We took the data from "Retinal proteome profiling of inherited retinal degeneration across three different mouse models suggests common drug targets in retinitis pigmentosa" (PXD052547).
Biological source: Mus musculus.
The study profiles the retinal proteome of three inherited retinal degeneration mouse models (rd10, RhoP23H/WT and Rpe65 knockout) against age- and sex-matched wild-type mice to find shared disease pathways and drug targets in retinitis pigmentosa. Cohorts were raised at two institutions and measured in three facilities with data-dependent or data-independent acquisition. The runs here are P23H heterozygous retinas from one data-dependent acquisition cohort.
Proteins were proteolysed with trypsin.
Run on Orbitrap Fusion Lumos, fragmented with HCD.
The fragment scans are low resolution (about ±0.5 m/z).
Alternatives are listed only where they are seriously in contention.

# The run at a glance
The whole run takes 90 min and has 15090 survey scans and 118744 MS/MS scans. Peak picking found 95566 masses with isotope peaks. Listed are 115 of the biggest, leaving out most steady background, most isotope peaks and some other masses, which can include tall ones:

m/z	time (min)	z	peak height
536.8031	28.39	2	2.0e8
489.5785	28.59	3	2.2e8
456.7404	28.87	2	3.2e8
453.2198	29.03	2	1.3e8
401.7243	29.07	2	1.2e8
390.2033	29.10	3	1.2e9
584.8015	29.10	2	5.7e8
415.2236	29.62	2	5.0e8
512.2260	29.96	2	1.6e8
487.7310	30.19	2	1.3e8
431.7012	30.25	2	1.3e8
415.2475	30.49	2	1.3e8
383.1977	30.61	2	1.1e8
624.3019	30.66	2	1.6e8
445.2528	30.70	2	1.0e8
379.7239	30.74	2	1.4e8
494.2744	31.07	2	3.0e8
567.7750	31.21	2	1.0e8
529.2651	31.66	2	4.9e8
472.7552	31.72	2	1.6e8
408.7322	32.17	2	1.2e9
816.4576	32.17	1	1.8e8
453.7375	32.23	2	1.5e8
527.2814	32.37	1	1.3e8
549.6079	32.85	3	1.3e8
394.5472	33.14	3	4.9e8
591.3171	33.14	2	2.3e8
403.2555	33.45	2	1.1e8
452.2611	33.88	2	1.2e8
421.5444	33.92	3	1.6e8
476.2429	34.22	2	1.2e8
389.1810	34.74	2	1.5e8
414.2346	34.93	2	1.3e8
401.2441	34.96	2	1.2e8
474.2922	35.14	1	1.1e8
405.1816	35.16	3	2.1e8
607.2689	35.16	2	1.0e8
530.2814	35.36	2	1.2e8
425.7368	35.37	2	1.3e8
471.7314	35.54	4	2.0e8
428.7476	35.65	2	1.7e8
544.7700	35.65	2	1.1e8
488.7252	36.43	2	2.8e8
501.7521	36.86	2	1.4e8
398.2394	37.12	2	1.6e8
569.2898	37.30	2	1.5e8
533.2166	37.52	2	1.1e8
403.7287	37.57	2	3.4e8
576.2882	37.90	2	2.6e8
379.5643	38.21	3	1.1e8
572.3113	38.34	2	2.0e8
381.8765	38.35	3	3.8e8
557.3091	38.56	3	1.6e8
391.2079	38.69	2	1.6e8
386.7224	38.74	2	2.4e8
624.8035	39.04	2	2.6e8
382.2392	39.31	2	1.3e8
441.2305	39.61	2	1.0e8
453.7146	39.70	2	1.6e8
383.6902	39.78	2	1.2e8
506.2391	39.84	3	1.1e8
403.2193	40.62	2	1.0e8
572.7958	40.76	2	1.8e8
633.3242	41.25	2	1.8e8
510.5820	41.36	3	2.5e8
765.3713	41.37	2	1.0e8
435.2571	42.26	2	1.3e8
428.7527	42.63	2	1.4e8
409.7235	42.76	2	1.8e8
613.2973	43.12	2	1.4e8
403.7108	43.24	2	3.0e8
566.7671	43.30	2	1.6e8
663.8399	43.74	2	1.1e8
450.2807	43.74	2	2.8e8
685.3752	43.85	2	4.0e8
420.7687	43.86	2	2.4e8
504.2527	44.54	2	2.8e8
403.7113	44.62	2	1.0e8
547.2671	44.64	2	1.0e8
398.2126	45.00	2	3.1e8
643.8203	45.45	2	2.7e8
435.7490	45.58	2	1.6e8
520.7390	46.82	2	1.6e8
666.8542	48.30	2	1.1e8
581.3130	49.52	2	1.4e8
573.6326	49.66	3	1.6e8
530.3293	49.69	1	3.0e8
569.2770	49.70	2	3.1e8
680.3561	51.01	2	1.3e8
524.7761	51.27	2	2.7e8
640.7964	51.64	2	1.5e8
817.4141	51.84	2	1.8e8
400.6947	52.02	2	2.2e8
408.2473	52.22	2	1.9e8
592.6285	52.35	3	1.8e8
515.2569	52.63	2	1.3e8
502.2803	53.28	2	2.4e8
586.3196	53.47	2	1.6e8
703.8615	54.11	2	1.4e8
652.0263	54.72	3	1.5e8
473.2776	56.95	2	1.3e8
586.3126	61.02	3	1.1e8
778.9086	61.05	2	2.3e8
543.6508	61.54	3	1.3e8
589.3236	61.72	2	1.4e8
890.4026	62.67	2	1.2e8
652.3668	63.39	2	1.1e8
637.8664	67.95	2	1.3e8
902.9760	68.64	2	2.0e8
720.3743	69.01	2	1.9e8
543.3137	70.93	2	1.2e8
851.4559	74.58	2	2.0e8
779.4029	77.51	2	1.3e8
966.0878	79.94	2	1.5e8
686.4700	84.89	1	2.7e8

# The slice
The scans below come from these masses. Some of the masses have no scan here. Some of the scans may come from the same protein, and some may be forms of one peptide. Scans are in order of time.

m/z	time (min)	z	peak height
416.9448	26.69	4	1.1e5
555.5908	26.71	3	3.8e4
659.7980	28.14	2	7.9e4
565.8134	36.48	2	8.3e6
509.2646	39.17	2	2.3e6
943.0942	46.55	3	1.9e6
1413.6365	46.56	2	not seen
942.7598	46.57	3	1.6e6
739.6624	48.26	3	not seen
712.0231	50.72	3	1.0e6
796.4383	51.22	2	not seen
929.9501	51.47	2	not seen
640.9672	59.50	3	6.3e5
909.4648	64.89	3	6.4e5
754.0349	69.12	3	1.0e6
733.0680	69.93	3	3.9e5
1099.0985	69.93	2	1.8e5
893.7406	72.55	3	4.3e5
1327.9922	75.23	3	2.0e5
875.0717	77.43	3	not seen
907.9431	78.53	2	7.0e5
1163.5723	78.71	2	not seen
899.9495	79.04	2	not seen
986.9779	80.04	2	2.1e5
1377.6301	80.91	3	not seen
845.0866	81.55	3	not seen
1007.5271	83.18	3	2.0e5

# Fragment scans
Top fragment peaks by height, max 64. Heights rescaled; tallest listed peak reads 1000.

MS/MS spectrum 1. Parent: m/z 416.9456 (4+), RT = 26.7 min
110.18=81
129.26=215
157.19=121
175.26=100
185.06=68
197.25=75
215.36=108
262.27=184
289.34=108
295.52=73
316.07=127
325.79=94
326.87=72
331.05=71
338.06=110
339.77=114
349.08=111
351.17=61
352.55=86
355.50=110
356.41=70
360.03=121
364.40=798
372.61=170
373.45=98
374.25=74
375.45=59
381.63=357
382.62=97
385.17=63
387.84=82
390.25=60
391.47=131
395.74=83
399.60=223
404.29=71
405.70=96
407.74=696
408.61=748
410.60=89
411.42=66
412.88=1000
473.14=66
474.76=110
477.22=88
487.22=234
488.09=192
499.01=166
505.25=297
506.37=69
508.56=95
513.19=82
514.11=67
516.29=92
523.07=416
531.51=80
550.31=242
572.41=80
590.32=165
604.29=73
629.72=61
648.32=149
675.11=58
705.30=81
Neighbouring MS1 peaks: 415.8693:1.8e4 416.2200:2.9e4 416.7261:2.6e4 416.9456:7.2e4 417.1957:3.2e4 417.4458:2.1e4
First choice: QDHC(cam)KPSHAVNESR, probability 0.90
Explained peaks: 412.88 (prec-H2O++++), 505.25 (y4+), 262.27 (y2+), 499.01 (y9++), 391.47 (y3+), 175.26 (y1+), 110.18 (immonium H), 531.51 (b9++), 604.29 (y5+), 506.37 (y4+ M+1)

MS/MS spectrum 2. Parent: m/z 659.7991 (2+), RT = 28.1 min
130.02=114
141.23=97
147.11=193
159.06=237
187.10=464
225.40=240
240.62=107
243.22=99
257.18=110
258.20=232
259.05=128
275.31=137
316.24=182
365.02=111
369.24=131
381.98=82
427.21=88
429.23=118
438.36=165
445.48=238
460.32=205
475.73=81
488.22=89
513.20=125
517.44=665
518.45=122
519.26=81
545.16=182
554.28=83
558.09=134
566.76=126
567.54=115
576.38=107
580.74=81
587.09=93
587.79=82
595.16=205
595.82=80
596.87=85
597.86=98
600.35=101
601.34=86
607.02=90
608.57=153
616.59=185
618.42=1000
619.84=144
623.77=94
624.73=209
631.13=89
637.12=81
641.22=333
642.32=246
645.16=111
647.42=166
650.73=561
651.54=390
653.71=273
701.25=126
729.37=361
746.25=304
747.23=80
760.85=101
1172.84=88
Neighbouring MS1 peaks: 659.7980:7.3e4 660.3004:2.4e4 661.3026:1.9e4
First choice: GEEEQQTGGQQK, probability 0.99
Explained peaks: 618.42 (y6+), 517.44 (y5+), 650.73 (prec-H2O++), 187.10 (b2+), 746.25 (y7+), 159.06 (a2+), 258.20 (y2-NH3+), 460.32 (y4+), 147.11 (y1+), 316.24 (b3+), 545.16 (a5+), 275.31 (y2+), 701.25 (b6+), 518.45 (y5+ M+1), 257.18 (y2-H2O+), 600.35 (y6-H2O+), 427.21 (b4-H2O+), 747.23 (y7+ M+1)

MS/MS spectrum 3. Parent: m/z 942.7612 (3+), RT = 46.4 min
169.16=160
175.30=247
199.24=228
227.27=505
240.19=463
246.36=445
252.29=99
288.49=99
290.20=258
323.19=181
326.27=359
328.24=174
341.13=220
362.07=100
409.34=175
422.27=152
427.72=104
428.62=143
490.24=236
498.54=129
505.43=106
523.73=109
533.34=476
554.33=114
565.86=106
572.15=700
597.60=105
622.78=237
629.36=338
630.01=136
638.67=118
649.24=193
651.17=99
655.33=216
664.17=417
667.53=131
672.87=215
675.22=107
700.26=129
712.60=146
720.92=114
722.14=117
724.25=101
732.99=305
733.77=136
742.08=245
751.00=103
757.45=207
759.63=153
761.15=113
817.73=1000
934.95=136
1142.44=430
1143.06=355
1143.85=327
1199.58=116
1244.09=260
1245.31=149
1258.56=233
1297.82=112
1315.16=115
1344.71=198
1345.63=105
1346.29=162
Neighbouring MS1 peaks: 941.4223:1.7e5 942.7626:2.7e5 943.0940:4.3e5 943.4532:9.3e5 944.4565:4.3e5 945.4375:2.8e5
First choice: DSSSRPETGPNESPAATPEVPTEEDAR, probability 0.99
Explained peaks: 817.73 (y23+++ or y7+), 572.15 (y10++), 533.34 (b5+), 246.36 (y2+), 1142.44 (y10+), 664.17 (b13-H2O++), 629.36 (b12++), 732.99 (y14-H2O++), 290.20 (b3+), 175.30 (y1+), 742.08 (y14++), 490.24 (y4+), 672.87 (b13++), 1344.71 (b13+), 409.34 (y7++), 712.60 (b14-H2O++), 1345.63 (b13+ M+1)

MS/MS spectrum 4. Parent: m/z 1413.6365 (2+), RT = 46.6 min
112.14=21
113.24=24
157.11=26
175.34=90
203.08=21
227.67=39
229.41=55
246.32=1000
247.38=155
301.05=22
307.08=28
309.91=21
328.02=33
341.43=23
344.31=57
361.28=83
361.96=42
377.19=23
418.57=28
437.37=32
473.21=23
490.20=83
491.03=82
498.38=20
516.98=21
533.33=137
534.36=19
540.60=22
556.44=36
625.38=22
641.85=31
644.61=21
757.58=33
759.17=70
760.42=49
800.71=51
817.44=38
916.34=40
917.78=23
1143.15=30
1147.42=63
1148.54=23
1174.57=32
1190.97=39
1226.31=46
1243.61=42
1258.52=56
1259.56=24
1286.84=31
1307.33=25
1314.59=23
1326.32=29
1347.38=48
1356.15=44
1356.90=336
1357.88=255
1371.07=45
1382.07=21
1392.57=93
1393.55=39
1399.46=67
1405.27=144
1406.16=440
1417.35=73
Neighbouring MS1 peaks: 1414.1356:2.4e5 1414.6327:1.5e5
Same neutral mass as scan 3, in a different charge state and at about the same time. Recurring here: scan 3's b5+, y1+, y2+ and y4+.
First choice: DSSSRPETGPNESPAATPEVPTEEDAR, probability 0.99
Explained peaks: 246.32 (y2+), 533.33 (b5+), 175.34 (y1+), 361.28 (y3+), 490.20 (y4+), 344.31 (y3-NH3+), 1243.61 (y11+), 916.34 (y8+), 817.44 (y7+), 157.11 (y1-H2O+), 1314.59 (y12+), 473.21 (y4-NH3+), 377.19 (b4+), 203.08 (b2+), 534.36 (b5+ M+1)

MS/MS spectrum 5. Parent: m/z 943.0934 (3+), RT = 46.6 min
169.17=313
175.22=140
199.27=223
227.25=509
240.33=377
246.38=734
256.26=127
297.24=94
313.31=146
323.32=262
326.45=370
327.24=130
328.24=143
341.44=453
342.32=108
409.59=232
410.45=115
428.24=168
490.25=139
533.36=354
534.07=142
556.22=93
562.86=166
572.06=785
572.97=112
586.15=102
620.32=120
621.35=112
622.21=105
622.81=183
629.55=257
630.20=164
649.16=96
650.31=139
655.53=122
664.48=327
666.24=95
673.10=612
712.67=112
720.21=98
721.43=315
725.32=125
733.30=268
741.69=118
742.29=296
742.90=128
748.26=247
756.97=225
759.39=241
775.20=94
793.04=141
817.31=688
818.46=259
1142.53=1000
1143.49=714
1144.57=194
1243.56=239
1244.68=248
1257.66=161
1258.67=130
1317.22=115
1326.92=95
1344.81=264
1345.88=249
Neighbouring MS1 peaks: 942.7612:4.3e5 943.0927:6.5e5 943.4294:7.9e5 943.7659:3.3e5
First choice: DSSSRPETGPNESPAATPEVPTEEDAR via the M+1 peak, probability 0.80; alternatively DSSSRPETGPN(deam)ESPAATPEVPTEEDAR, probability 0.05
Explained peaks under the best match: 1142.53 (y10+), 572.06 (y10++), 246.38 (y2+), 1143.49 (y10+ M+1), 817.31 (y7+), 673.10 (b13++), 533.36 (b5+), 721.43 (b14++), 742.29 (y14++ or b7-NH3+), 1344.81 (b13+), 818.46 (y7+ M+1), 629.55 (b12++), 1345.88 (b13+ M+1), 759.39 (b7+), 1243.56 (y11+), 756.97 (b15++), 630.20 (b6+), 1257.66 (b12+), 175.22 (y1+), 490.25 (y4+), 1258.67 (b12+ M+1), 720.21 (y6+), 1326.92 (b26++)

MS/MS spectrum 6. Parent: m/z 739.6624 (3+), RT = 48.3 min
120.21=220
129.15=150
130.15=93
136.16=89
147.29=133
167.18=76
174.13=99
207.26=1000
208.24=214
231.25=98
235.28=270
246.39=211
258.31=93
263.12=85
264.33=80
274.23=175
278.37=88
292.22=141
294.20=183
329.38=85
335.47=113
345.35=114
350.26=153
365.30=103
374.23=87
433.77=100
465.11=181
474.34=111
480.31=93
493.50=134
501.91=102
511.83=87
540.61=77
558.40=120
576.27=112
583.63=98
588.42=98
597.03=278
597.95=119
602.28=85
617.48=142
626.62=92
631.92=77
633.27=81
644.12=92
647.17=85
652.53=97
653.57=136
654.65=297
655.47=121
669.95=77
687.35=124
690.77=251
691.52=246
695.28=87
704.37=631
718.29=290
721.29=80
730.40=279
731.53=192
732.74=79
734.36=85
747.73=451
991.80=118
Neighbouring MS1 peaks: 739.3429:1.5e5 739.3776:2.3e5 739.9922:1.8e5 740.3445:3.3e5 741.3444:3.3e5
First choice: SFDDEESVDGN(deam)RPSSAASAFK, probability 0.40; alternatively SFDDEESVDGNRPSSAASAFK via the M+1 peak, probability 0.35
Explained peaks under the best match: 207.26 (a2+), 704.37 (y14++), 747.73 (y15++), 235.28 (b2+), 120.21 (immonium F), 294.20 (y2+), 465.11 (b4+), 350.26 (b3+), 147.29 (y1+), 576.27 (b5-H2O+ or y6-H2O+), 365.30 (y3+)

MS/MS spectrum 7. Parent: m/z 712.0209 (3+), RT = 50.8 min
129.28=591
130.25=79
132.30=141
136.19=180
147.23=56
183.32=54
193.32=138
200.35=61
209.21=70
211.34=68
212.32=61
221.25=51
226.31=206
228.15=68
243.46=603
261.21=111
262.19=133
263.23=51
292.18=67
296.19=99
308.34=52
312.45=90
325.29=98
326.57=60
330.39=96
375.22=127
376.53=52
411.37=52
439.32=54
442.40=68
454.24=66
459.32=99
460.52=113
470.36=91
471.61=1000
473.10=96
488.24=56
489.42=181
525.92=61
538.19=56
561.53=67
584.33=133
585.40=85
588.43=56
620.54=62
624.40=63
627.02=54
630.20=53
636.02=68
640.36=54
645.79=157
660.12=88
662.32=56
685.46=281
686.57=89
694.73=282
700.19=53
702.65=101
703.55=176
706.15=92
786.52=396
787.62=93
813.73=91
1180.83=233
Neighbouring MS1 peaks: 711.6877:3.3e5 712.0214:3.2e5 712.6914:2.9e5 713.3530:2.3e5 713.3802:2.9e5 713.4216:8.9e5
First choice: GYKPPDEGPSEYQTIPLNK via the M+1 peak, probability 0.80; alternatively GYKPPDEGPSEYQ(deam)TIPLNK, probability 0.05
Explained peaks under the best match: 471.61 (b9++ or y4+), 129.28 (y1-H2O+), 685.46 (y6+), 136.19 (immonium Y), 645.79 (y11++), 584.33 (y5+), 261.21 (y2+), 813.73 (y7+), 686.57 (y6+ M+1), 454.24 (y4-NH3+), 147.23 (y1+), 640.36 (b6-H2O+), 221.25 (b2+)

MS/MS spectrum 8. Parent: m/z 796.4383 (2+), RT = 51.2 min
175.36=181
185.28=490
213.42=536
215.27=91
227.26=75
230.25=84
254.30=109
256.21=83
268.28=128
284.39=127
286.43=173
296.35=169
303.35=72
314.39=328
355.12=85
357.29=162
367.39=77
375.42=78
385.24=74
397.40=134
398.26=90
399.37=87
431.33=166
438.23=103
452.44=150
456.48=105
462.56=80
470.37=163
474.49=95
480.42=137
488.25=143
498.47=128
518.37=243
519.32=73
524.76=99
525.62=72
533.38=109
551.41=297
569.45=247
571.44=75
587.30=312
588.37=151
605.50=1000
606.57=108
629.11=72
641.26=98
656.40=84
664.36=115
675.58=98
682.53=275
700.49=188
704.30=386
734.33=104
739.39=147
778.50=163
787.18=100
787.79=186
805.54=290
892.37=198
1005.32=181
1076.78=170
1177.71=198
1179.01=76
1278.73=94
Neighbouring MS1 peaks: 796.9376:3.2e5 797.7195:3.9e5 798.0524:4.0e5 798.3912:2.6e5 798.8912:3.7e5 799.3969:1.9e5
First choice: VLTTTALSTVSSGAQR, probability 0.99
Explained peaks: 605.50 (y6+), 213.42 (b2+), 185.28 (a2+), 704.30 (y7+), 314.39 (b3+), 587.30 (b6+), 805.54 (y8+), 682.53 (b7-H2O+), 569.45 (b6-H2O+), 518.37 (y5+), 892.37 (y9+), 1177.71 (y12+), 700.49 (b7+), 175.36 (y1+), 286.43 (a3+), 1076.78 (y11+), 296.35 (b3-H2O+), 431.33 (y4+), 357.29 (y3-NH3+), 588.37 (b6+ M+1), 397.40 (b4-H2O+), 498.47 (b5-H2O+), 606.57 (y6+ M+1), 1278.73 (y13+), 519.32 (y5+ M+1), 303.35 (y2+)

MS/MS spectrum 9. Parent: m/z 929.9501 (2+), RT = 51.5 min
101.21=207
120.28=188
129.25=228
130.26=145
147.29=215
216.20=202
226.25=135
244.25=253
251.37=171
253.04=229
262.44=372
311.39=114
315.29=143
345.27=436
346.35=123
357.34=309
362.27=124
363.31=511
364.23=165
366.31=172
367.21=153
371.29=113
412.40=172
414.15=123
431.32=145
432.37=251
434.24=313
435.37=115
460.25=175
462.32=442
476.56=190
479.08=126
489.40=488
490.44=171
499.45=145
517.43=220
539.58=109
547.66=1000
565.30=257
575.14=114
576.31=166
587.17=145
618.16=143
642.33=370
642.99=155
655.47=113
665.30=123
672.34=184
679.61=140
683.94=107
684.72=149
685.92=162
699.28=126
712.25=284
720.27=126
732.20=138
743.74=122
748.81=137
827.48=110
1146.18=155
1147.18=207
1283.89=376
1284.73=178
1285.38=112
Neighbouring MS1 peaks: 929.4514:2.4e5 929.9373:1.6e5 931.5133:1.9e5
First choice: FSQVLHDIGENEGGIDK via the M+1 peak, probability 0.70; alternatively FSQVLHDIGEN(deam)EGGIDK, probability 0.10
Explained peaks under the best match: 363.31 (b3+), 489.40 (y5+), 462.32 (b4+), 345.27 (b3-H2O+), 1283.89 (y12+), 262.44 (y2+), 642.33 (y12++), 357.34 (y3-H2O+), 244.25 (y2-H2O+), 432.37 (y4+), 129.25 (y1-H2O+), 147.29 (y1+), 1284.73 (y12+ M+1), 490.44 (y5+ M+1), 364.23 (b3+ M+1), 431.32 (y8++), 827.48 (b7+)

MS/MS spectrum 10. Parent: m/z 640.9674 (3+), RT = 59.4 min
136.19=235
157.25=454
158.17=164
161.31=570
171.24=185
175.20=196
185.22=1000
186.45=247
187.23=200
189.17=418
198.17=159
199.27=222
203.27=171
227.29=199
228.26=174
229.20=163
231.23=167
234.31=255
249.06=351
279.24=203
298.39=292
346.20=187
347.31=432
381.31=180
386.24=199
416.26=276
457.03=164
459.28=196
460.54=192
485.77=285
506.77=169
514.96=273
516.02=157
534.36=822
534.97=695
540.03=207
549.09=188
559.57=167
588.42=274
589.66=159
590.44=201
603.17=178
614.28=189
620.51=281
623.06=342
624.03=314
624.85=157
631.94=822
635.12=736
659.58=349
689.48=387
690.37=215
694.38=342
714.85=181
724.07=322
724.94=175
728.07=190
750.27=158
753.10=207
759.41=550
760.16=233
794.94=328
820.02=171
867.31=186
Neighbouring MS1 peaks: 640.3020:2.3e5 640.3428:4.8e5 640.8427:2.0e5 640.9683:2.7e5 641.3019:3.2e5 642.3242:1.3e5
First choice: TSGSAAEAFAHTMQDLQR, probability 0.99
Explained peaks: 631.94 (b13++), 635.12 (prec-H2O+++), 161.31 (a2+), 759.41 (y13++), 157.25 (y1-H2O+), 189.17 (b2+), 659.58 (y11++ or y5+), 623.06 (b13-H2O++), 794.94 (y14++), 724.07 (y12++), 416.26 (y3+), 514.96 (y8++), 386.24 (b5-H2O+), 175.20 (y1+), 867.31 (y16++), 171.24 (b2-H2O+), 506.77 (b11-H2O++ or y13+++), 559.57 (y15+++)

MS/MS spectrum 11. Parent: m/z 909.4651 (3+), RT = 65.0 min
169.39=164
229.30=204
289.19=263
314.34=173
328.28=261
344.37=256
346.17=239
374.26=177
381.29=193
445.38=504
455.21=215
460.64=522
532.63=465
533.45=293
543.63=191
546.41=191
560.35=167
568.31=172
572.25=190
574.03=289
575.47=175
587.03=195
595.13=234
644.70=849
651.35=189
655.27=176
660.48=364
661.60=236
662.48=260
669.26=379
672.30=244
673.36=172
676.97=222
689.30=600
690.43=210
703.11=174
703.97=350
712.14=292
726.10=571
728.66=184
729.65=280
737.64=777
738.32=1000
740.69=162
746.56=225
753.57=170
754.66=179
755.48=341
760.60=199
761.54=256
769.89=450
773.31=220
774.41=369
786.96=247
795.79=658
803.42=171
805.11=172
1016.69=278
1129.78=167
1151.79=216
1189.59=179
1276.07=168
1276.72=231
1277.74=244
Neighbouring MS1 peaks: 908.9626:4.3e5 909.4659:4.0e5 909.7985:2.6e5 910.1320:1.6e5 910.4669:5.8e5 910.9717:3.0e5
First choice: VPGLLHHLASM(ox)DYSAVVSEEDLVTK, probability 0.90
Explained peaks: 644.70 (b12++), 795.79 (b15-H2O++), 726.10 (b13++), 460.64 (y8++ or y4+), 1276.72 (y12+), 760.60 (b14-H2O++), 587.03 (b11++), 1189.59 (y11+), 575.47 (y5+), 805.11 (b15++)

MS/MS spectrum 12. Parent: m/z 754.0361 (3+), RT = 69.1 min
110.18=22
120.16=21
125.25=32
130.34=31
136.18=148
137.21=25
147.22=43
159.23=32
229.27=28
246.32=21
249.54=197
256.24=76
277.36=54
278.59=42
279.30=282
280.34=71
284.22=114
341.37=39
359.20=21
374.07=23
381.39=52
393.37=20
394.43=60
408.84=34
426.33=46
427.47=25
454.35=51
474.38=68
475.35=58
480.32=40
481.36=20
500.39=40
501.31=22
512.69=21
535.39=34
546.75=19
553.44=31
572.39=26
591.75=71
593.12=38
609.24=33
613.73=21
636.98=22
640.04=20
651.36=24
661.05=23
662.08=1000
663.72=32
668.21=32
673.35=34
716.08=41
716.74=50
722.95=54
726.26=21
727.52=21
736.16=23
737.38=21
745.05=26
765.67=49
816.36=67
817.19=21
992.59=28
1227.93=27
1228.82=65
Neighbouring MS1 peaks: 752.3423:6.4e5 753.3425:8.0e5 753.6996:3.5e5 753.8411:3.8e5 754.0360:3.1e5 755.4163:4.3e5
First choice: LYPWGIVEVENPGHC(cam)DFVK via the M+1 peak, probability 0.85
Explained peaks: 662.08 (y17+++), 136.18 (immonium Y), 147.22 (y1+), 668.21 (y5+), 159.23 (immonium W), 374.07 (b3+), 110.18 (immonium H), 246.32 (y2+), 120.16 (immonium F), 393.37 (y3+)

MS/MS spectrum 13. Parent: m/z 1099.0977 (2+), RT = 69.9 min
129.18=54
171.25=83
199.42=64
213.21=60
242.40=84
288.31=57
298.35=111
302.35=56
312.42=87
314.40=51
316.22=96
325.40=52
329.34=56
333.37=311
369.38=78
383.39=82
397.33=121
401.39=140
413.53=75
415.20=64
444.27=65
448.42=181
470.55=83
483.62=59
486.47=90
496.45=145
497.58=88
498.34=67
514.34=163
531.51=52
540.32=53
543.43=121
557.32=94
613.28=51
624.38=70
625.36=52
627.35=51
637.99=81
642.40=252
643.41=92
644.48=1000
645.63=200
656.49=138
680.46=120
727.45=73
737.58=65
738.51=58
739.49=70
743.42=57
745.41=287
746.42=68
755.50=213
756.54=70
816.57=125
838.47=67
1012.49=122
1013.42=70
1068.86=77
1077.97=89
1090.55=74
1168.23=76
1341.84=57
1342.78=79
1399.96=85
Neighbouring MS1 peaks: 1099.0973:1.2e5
First choice: VVDSLQLTGTK(carb)PVATPVDWK, probability 0.90
Explained peaks: 644.48 (y5+), 333.37 (y2+), 745.41 (y6+), 642.40 (b6+), 755.50 (b7+), 645.63 (y5+ M+1), 448.42 (y3+), 514.34 (b5+), 496.45 (b5-H2O+), 401.39 (b4+), 816.57 (y7+), 1012.49 (y9+), 316.22 (y2-NH3+), 643.41 (b6+ M+1), 486.47 (a5+), 171.25 (a2+), 383.39 (b4-H2O+), 624.38 (b6-H2O+), 756.54 (b7+ M+1), 1013.42 (y9+ M+1), 746.42 (y6+ M+1), 838.47 (b8-H2O+), 737.58 (b7-H2O+), 199.42 (b2+), 1341.84 (y12+), 129.18 (y1-H2O+), 314.40 (b3+), 627.35 (y5-NH3+)

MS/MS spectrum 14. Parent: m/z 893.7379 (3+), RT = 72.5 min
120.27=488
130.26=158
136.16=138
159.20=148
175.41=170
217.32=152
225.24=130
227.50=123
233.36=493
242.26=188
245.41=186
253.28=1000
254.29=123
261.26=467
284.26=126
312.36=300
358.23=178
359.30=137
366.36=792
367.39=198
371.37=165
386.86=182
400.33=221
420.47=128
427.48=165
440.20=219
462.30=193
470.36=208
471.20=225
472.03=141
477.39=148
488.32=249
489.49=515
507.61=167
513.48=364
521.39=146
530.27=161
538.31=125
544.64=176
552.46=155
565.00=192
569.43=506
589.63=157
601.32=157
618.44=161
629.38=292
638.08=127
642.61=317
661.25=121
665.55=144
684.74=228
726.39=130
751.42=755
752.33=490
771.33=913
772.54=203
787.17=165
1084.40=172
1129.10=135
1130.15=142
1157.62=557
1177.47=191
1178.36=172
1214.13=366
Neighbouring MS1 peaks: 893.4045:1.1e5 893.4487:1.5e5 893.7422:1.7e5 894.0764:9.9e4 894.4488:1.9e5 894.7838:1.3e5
First choice: DHLFEESTFAPYIDELSDEQHR via the M+1 peak, probability 0.55
Explained peaks: 253.28 (b2+), 771.33 (y6+ or b6+), 366.36 (b3+), 751.42 (y12++), 569.43 (y4+), 120.27 (immonium F), 513.48 (b4+), 642.61 (b5+), 312.36 (y2+), 440.20 (y3+), 367.39 (b3+ M+1), 565.00 (y9++), 175.41 (y1+), 507.61 (y8++), 787.17 (y13++), 589.63 (b10++), 552.46 (y4-NH3+), 136.16 (immonium Y), 225.24 (a2+), 638.08 (b11++)

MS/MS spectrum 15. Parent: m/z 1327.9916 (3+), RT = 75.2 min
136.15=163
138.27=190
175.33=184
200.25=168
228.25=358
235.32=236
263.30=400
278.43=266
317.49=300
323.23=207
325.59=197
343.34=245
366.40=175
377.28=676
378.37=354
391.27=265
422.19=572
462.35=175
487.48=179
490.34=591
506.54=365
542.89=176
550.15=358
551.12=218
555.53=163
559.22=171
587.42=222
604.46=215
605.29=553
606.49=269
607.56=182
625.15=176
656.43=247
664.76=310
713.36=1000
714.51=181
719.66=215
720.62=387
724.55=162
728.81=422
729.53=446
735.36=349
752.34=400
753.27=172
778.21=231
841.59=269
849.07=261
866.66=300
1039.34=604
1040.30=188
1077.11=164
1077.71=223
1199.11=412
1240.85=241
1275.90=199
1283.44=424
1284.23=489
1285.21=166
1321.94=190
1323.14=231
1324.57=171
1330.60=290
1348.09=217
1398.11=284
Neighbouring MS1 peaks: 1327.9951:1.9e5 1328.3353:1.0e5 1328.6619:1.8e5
First choice: VYNLDFNPPQVQGIDDITGEPLVQQEDDKPEAVAAR via the M+1 peak, probability 0.65; alternatively VYNLDFNPPQVQGIDDITGEPLVQ(deam)QEDDKPEAVAAR, probability 0.10
Explained peaks under the best match: 713.36 (y7+), 377.28 (b3+), 1039.34 (y29+++), 490.34 (b4+), 605.29 (b5+), 1283.44 (y24++), 263.30 (b2+), 752.34 (b6+), 228.25 (y2-H2O+), 866.66 (b7+), 317.49 (y3+), 606.49 (b5+ M+1), 841.59 (y8+), 235.32 (a2+), 587.42 (b5-H2O+), 1348.09 (y25++), 1321.94 (prec-H2O+++), 175.33 (y1+), 714.51 (y7+ M+1), 487.48 (y5+), 462.35 (a4+), 753.27 (b6+ M+1), 136.15 (immonium Y)

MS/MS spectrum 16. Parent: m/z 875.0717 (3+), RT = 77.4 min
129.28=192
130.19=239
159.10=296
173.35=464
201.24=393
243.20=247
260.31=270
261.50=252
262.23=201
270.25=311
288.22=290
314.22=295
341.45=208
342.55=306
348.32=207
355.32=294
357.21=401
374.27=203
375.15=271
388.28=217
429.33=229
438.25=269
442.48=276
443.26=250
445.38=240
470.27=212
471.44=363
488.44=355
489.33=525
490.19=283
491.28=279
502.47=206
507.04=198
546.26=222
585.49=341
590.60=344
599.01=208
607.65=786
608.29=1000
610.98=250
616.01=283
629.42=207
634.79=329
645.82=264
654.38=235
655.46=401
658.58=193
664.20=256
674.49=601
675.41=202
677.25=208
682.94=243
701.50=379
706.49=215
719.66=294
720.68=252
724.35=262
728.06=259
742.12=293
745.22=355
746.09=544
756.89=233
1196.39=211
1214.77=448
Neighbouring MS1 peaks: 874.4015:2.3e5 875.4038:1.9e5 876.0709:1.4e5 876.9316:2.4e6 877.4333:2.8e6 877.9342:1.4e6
First choice: SLSMC(cam)NLIMEETPDSGLAEEIQR, probability 0.90
Explained peaks: 608.29 (y11++), 674.49 (y5+), 173.35 (a2+), 1214.77 (y11+), 201.24 (b2+), 745.22 (b13-H2O++), 270.25 (b3-H2O+), 288.22 (b3+), 260.31 (a3+), 599.01 (y11-H2O++), 675.41 (y5+ M+1), 658.58 (y12++)

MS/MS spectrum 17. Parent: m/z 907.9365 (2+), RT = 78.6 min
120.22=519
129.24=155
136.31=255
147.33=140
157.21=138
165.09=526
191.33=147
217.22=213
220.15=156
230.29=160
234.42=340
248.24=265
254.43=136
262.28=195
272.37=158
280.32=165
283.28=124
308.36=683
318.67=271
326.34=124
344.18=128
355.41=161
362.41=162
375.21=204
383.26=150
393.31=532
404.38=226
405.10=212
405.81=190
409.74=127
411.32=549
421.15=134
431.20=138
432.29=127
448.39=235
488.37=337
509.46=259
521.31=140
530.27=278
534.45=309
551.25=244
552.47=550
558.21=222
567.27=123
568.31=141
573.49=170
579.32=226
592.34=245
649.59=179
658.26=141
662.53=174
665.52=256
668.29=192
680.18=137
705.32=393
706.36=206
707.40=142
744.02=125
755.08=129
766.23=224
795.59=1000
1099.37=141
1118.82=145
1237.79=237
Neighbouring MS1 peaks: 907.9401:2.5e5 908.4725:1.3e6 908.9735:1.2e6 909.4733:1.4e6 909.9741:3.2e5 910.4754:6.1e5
First choice: C(cam)SYFFDEAPPILLDK, probability 0.99
Explained peaks: 795.59 (y7+), 411.32 (b3+), 393.31 (b3-H2O+), 120.22 (immonium F), 705.32 (b5+), 488.37 (y4+), 530.27 (a4+), 248.24 (b2+), 558.21 (b4+), 706.36 (b5+ M+1), 375.21 (y3+), 262.28 (y2+), 220.15 (a2+), 129.24 (y1-H2O+), 383.26 (a3+)

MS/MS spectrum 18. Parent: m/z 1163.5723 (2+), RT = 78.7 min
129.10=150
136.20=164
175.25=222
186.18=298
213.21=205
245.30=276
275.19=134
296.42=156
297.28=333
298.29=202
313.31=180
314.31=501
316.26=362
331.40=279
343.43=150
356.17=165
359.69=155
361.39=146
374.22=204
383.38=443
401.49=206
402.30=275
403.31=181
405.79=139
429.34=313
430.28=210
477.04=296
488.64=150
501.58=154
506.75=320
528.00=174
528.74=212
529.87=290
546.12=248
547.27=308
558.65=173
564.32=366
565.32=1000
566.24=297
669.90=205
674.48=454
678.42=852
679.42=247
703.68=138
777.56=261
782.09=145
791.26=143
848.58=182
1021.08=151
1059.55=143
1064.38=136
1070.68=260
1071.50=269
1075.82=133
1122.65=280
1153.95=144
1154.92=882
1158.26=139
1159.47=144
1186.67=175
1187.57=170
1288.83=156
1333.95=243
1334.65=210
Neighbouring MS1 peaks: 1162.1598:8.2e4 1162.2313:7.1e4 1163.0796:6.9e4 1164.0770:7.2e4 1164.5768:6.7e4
First choice: QGQYSPM(ox)AIEEQ(deam)VAVIYAGVR, probability 0.40; alternatively QGQYSPM(ox)AIEEQVAVIYAGVR via the M+1 peak, probability 0.35
Explained peaks under the best match: 565.32 (y5+), 1154.92 (prec-H2O++), 678.42 (y6+), 314.31 (b3+), 564.32 (b5+), 297.28 (b3-NH3+), 547.27 (b5-NH3+ or y5-H2O+), 186.18 (b2+), 566.24 (y5+ M+1), 477.04 (b4+), 331.40 (y3+), 402.30 (y4+), 777.56 (y7+), 679.42 (y6+ M+1), 175.25 (y1+), 1334.65 (y12+), 848.58 (y8+), 313.31 (y3-H2O+), 136.20 (immonium Y), 791.26 (b7-NH3+)

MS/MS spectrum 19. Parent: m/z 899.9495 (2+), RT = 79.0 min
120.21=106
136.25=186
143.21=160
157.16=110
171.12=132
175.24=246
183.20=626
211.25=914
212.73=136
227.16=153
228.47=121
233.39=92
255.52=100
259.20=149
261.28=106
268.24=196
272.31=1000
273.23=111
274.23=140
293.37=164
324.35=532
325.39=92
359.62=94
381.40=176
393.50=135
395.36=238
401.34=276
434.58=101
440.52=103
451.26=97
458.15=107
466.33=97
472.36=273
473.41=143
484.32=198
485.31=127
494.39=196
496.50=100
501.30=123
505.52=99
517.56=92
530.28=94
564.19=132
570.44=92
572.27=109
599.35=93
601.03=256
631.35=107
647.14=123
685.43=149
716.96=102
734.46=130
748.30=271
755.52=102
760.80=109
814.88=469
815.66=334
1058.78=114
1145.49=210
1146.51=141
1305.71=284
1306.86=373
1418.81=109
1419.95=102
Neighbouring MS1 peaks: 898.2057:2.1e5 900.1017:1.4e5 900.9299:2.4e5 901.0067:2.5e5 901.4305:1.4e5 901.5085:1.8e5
First choice: AVPLLC(cam)SYFFEAEPR, probability 0.99
Explained peaks: 272.31 (y2+), 814.88 (y13++), 1305.71 (y10+), 401.34 (y3+), 472.36 (y4+), 175.24 (y1+), 1145.49 (y9+), 494.39 (b5+), 268.24 (b3+), 136.25 (immonium Y), 381.40 (b4+), 143.21 (a2+), 1146.51 (y9+ M+1), 171.12 (b2+), 157.16 (y1-H2O+), 1418.81 (y11+), 120.21 (immonium F), 1419.95 (y11+ M+1)

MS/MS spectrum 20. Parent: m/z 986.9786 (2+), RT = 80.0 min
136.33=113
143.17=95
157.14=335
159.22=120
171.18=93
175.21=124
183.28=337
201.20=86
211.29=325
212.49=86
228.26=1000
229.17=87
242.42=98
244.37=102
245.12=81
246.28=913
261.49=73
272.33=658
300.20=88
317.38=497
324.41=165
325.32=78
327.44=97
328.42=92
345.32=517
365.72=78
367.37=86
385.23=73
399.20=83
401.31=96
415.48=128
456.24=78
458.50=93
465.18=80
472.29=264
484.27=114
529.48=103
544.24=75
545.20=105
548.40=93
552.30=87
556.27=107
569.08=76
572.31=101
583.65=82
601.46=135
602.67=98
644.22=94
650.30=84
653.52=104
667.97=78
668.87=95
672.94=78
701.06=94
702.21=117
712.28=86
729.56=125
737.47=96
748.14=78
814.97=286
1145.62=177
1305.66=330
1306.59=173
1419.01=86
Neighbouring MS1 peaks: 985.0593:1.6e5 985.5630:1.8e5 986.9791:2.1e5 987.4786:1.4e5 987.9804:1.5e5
Against scan 19, this peptide measures about 174.06 Da heavier. Recurring here: scan 19's y2+, y3+, y4+, y9+, y10+ and y13++. Shifted by that mass: that scan's b2+ to 345.32 (b4+ here).
First choice: SSAVPLLC(cam)SYFFEAEPR, probability 0.99
Explained peaks: 228.26 (b3-H2O+), 246.28 (b3+), 272.33 (y2+), 345.32 (b4+), 317.38 (a4+), 157.14 (b2-H2O+ or y1-H2O+), 1305.66 (y10+), 814.97 (y13++), 472.29 (y4+), 1145.62 (y9+), 1306.59 (y10+ M+1), 601.46 (y5+), 175.21 (b2+ or y1+), 136.33 (immonium Y), 653.52 (y10++), 327.44 (b4-H2O+), 401.31 (y3+), 701.06 (y11-H2O++)

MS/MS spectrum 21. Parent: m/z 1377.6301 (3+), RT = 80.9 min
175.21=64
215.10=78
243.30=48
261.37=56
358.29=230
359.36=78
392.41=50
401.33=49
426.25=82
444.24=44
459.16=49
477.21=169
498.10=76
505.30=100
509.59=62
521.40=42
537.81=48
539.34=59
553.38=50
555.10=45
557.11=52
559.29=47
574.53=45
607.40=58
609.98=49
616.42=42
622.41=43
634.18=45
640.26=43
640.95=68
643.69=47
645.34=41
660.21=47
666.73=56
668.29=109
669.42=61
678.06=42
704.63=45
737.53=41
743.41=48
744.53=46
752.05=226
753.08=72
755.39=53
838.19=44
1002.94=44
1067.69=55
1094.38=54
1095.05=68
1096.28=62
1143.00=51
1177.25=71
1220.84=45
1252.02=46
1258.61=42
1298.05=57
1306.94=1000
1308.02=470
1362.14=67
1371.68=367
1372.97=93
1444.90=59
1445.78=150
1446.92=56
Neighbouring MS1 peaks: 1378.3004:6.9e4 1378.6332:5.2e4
First choice: LEDFYSASSELFEPYYGEGGVDGDGDITRPENIN(deam)AFR, probability 0.35; alternatively LEDFYSASSELFEPYYGEGGVDGDGDITRPEN(deam)INAFR, probability 0.30; alternatively LEDFYSASSELFEPYYGEGGVDGDGDITRPENINAFR via the M+1 peak, probability 0.10
Explained peaks under the best match: 1306.94 (y24++), 358.29 (b3+), 477.21 (a4+), 668.29 (b5+), 505.30 (b4+), 359.36 (b3+ M+1), 1177.25 (y22++), 175.21 (y1+), 669.42 (b5+ M+1), 755.39 (b6+), 609.98 (y10++), 243.30 (b2+)

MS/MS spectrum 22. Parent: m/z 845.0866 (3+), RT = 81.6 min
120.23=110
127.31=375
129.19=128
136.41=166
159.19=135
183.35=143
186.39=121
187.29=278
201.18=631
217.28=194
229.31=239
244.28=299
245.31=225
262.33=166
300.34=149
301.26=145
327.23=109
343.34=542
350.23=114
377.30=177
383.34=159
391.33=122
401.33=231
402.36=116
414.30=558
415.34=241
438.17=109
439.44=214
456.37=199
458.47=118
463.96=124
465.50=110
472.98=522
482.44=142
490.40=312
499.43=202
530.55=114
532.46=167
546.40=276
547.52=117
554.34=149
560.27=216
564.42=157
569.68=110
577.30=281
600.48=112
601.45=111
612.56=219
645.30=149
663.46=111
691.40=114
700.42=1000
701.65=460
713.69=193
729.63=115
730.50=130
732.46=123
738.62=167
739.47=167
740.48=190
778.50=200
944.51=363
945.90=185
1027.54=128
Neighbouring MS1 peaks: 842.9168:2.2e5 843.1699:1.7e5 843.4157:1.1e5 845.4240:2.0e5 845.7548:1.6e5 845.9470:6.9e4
First choice: DINAYNGETPTEK(carb)LPFPIIDDK, probability 0.90
Explained peaks: 700.42 (y6+), 201.18 (a2+), 414.30 (b4+), 343.34 (b3+), 472.98 (y8++), 944.51 (y8+), 490.40 (y4+), 577.30 (b5+), 229.31 (b2+), 560.27 (b5-NH3+), 778.50 (y13++), 377.30 (y3+), 262.33 (y2+), 129.19 (y1-H2O+), 691.40 (b6+), 120.23 (immonium F)

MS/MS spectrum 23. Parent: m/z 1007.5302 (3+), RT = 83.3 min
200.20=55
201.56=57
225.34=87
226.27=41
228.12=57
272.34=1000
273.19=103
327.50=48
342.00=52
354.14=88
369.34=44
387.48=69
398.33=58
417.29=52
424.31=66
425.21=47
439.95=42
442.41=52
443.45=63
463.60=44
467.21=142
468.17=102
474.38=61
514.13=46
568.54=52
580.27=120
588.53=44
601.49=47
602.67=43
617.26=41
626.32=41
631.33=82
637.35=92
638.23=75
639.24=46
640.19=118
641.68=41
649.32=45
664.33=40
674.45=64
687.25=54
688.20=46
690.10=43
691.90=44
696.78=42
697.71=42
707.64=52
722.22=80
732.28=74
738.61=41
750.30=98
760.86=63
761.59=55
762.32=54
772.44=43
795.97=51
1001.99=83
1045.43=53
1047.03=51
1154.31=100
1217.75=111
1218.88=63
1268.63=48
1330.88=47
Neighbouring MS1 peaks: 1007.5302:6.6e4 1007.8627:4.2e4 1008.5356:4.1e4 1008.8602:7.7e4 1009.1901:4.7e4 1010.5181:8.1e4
First choice: SHEILGISDPQTLAQVLTAGVQSSLSDPR via the M+1 peak, probability 0.85
Explained peaks: 272.34 (y2+), 467.21 (b4+), 580.27 (b5+), 640.19 (b12++), 1217.75 (y12+), 750.30 (b7+), 637.35 (b6+), 354.14 (b3+), 225.34 (b2+ or b4-H2O++), 387.48 (y3+), 674.45 (y6+), 1218.88 (y12+ M+1), 474.38 (y4+), 761.59 (y7+), 795.97 (b15++), 1330.88 (y13+), 369.34 (y3-H2O+)

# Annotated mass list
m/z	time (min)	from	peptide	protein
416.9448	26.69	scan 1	QDHC(cam)KPSHAVNESR	-
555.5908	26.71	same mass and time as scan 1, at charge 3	QDHC(cam)KPSHAVNESR	-
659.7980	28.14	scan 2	GEEEQQTGGQQK	Hdhd5
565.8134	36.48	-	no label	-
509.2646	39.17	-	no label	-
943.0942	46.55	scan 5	DSSSRPETGPNESPAATPEVPTEEDAR via the M+1 peak (uncertain)	Rbp3
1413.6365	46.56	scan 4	DSSSRPETGPNESPAATPEVPTEEDAR	Rbp3
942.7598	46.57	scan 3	DSSSRPETGPNESPAATPEVPTEEDAR	Rbp3
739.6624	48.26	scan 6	SFDDEESVDGN(deam)RPSSAASAFK (only a guess)	Clasp2, if the peptide is right
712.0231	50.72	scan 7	GYKPPDEGPSEYQTIPLNK via the M+1 peak (uncertain)	Cops5
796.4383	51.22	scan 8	VLTTTALSTVSSGAQR	Clasp2
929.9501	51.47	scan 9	FSQVLHDIGENEGGIDK via the M+1 peak (uncertain)	Gbe1
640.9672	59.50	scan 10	TSGSAAEAFAHTMQDLQR	Rbp3
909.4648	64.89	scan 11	VPGLLHHLASM(ox)DYSAVVSEEDLVTK	Rbp3
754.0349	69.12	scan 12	LYPWGIVEVENPGHC(cam)DFVK via the M+1 peak	Septin4
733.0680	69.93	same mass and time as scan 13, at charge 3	VVDSLQLTGTK(carb)PVATPVDWK	Prdx6
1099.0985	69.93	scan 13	VVDSLQLTGTK(carb)PVATPVDWK	Prdx6
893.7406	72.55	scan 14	DHLFEESTFAPYIDELSDEQHR via the M+1 peak (uncertain)	Rtn1, if the peptide is right
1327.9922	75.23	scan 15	VYNLDFNPPQVQGIDDITGEPLVQQEDDKPEAVAAR via the M+1 peak (uncertain)	Ak4, if the peptide is right
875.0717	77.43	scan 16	SLSMC(cam)NLIMEETPDSGLAEEIQR	Amph
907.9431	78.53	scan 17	C(cam)SYFFDEAPPILLDK	Rbp3
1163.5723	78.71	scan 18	QGQYSPM(ox)AIEEQ(deam)VAVIYAGVR (only a guess)	Atp5f1a, if the peptide is right
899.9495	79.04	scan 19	AVPLLC(cam)SYFFEAEPR	Rbp3
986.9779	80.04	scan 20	SSAVPLLC(cam)SYFFEAEPR	Rbp3
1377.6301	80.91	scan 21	LEDFYSASSELFEPYYGEGGVDGDGDITRPENIN(deam)AFR (only a guess)	Cmtr1, if the peptide is right
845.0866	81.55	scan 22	DINAYNGETPTEK(carb)LPFPIIDDK	Prdx6
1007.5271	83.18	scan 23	SHEILGISDPQTLAQVLTAGVQSSLSDPR via the M+1 peak	Rbp3

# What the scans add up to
- Scans 3, 4, 5, 10, 11, 17, 19, 20 and 23: 7 peptides of Retinol-binding protein 3 (Rbp3, P49194). These scans cover residues 58-86, 347-371, 394-420, 788-804, 845-862 and 1094-1108 of its 1234 residues.
- Scans 13 and 22: 2 peptides of Peroxiredoxin-6 (Prdx6, O08709). These scans cover residues 85-106 and 163-182 of its 224 residues.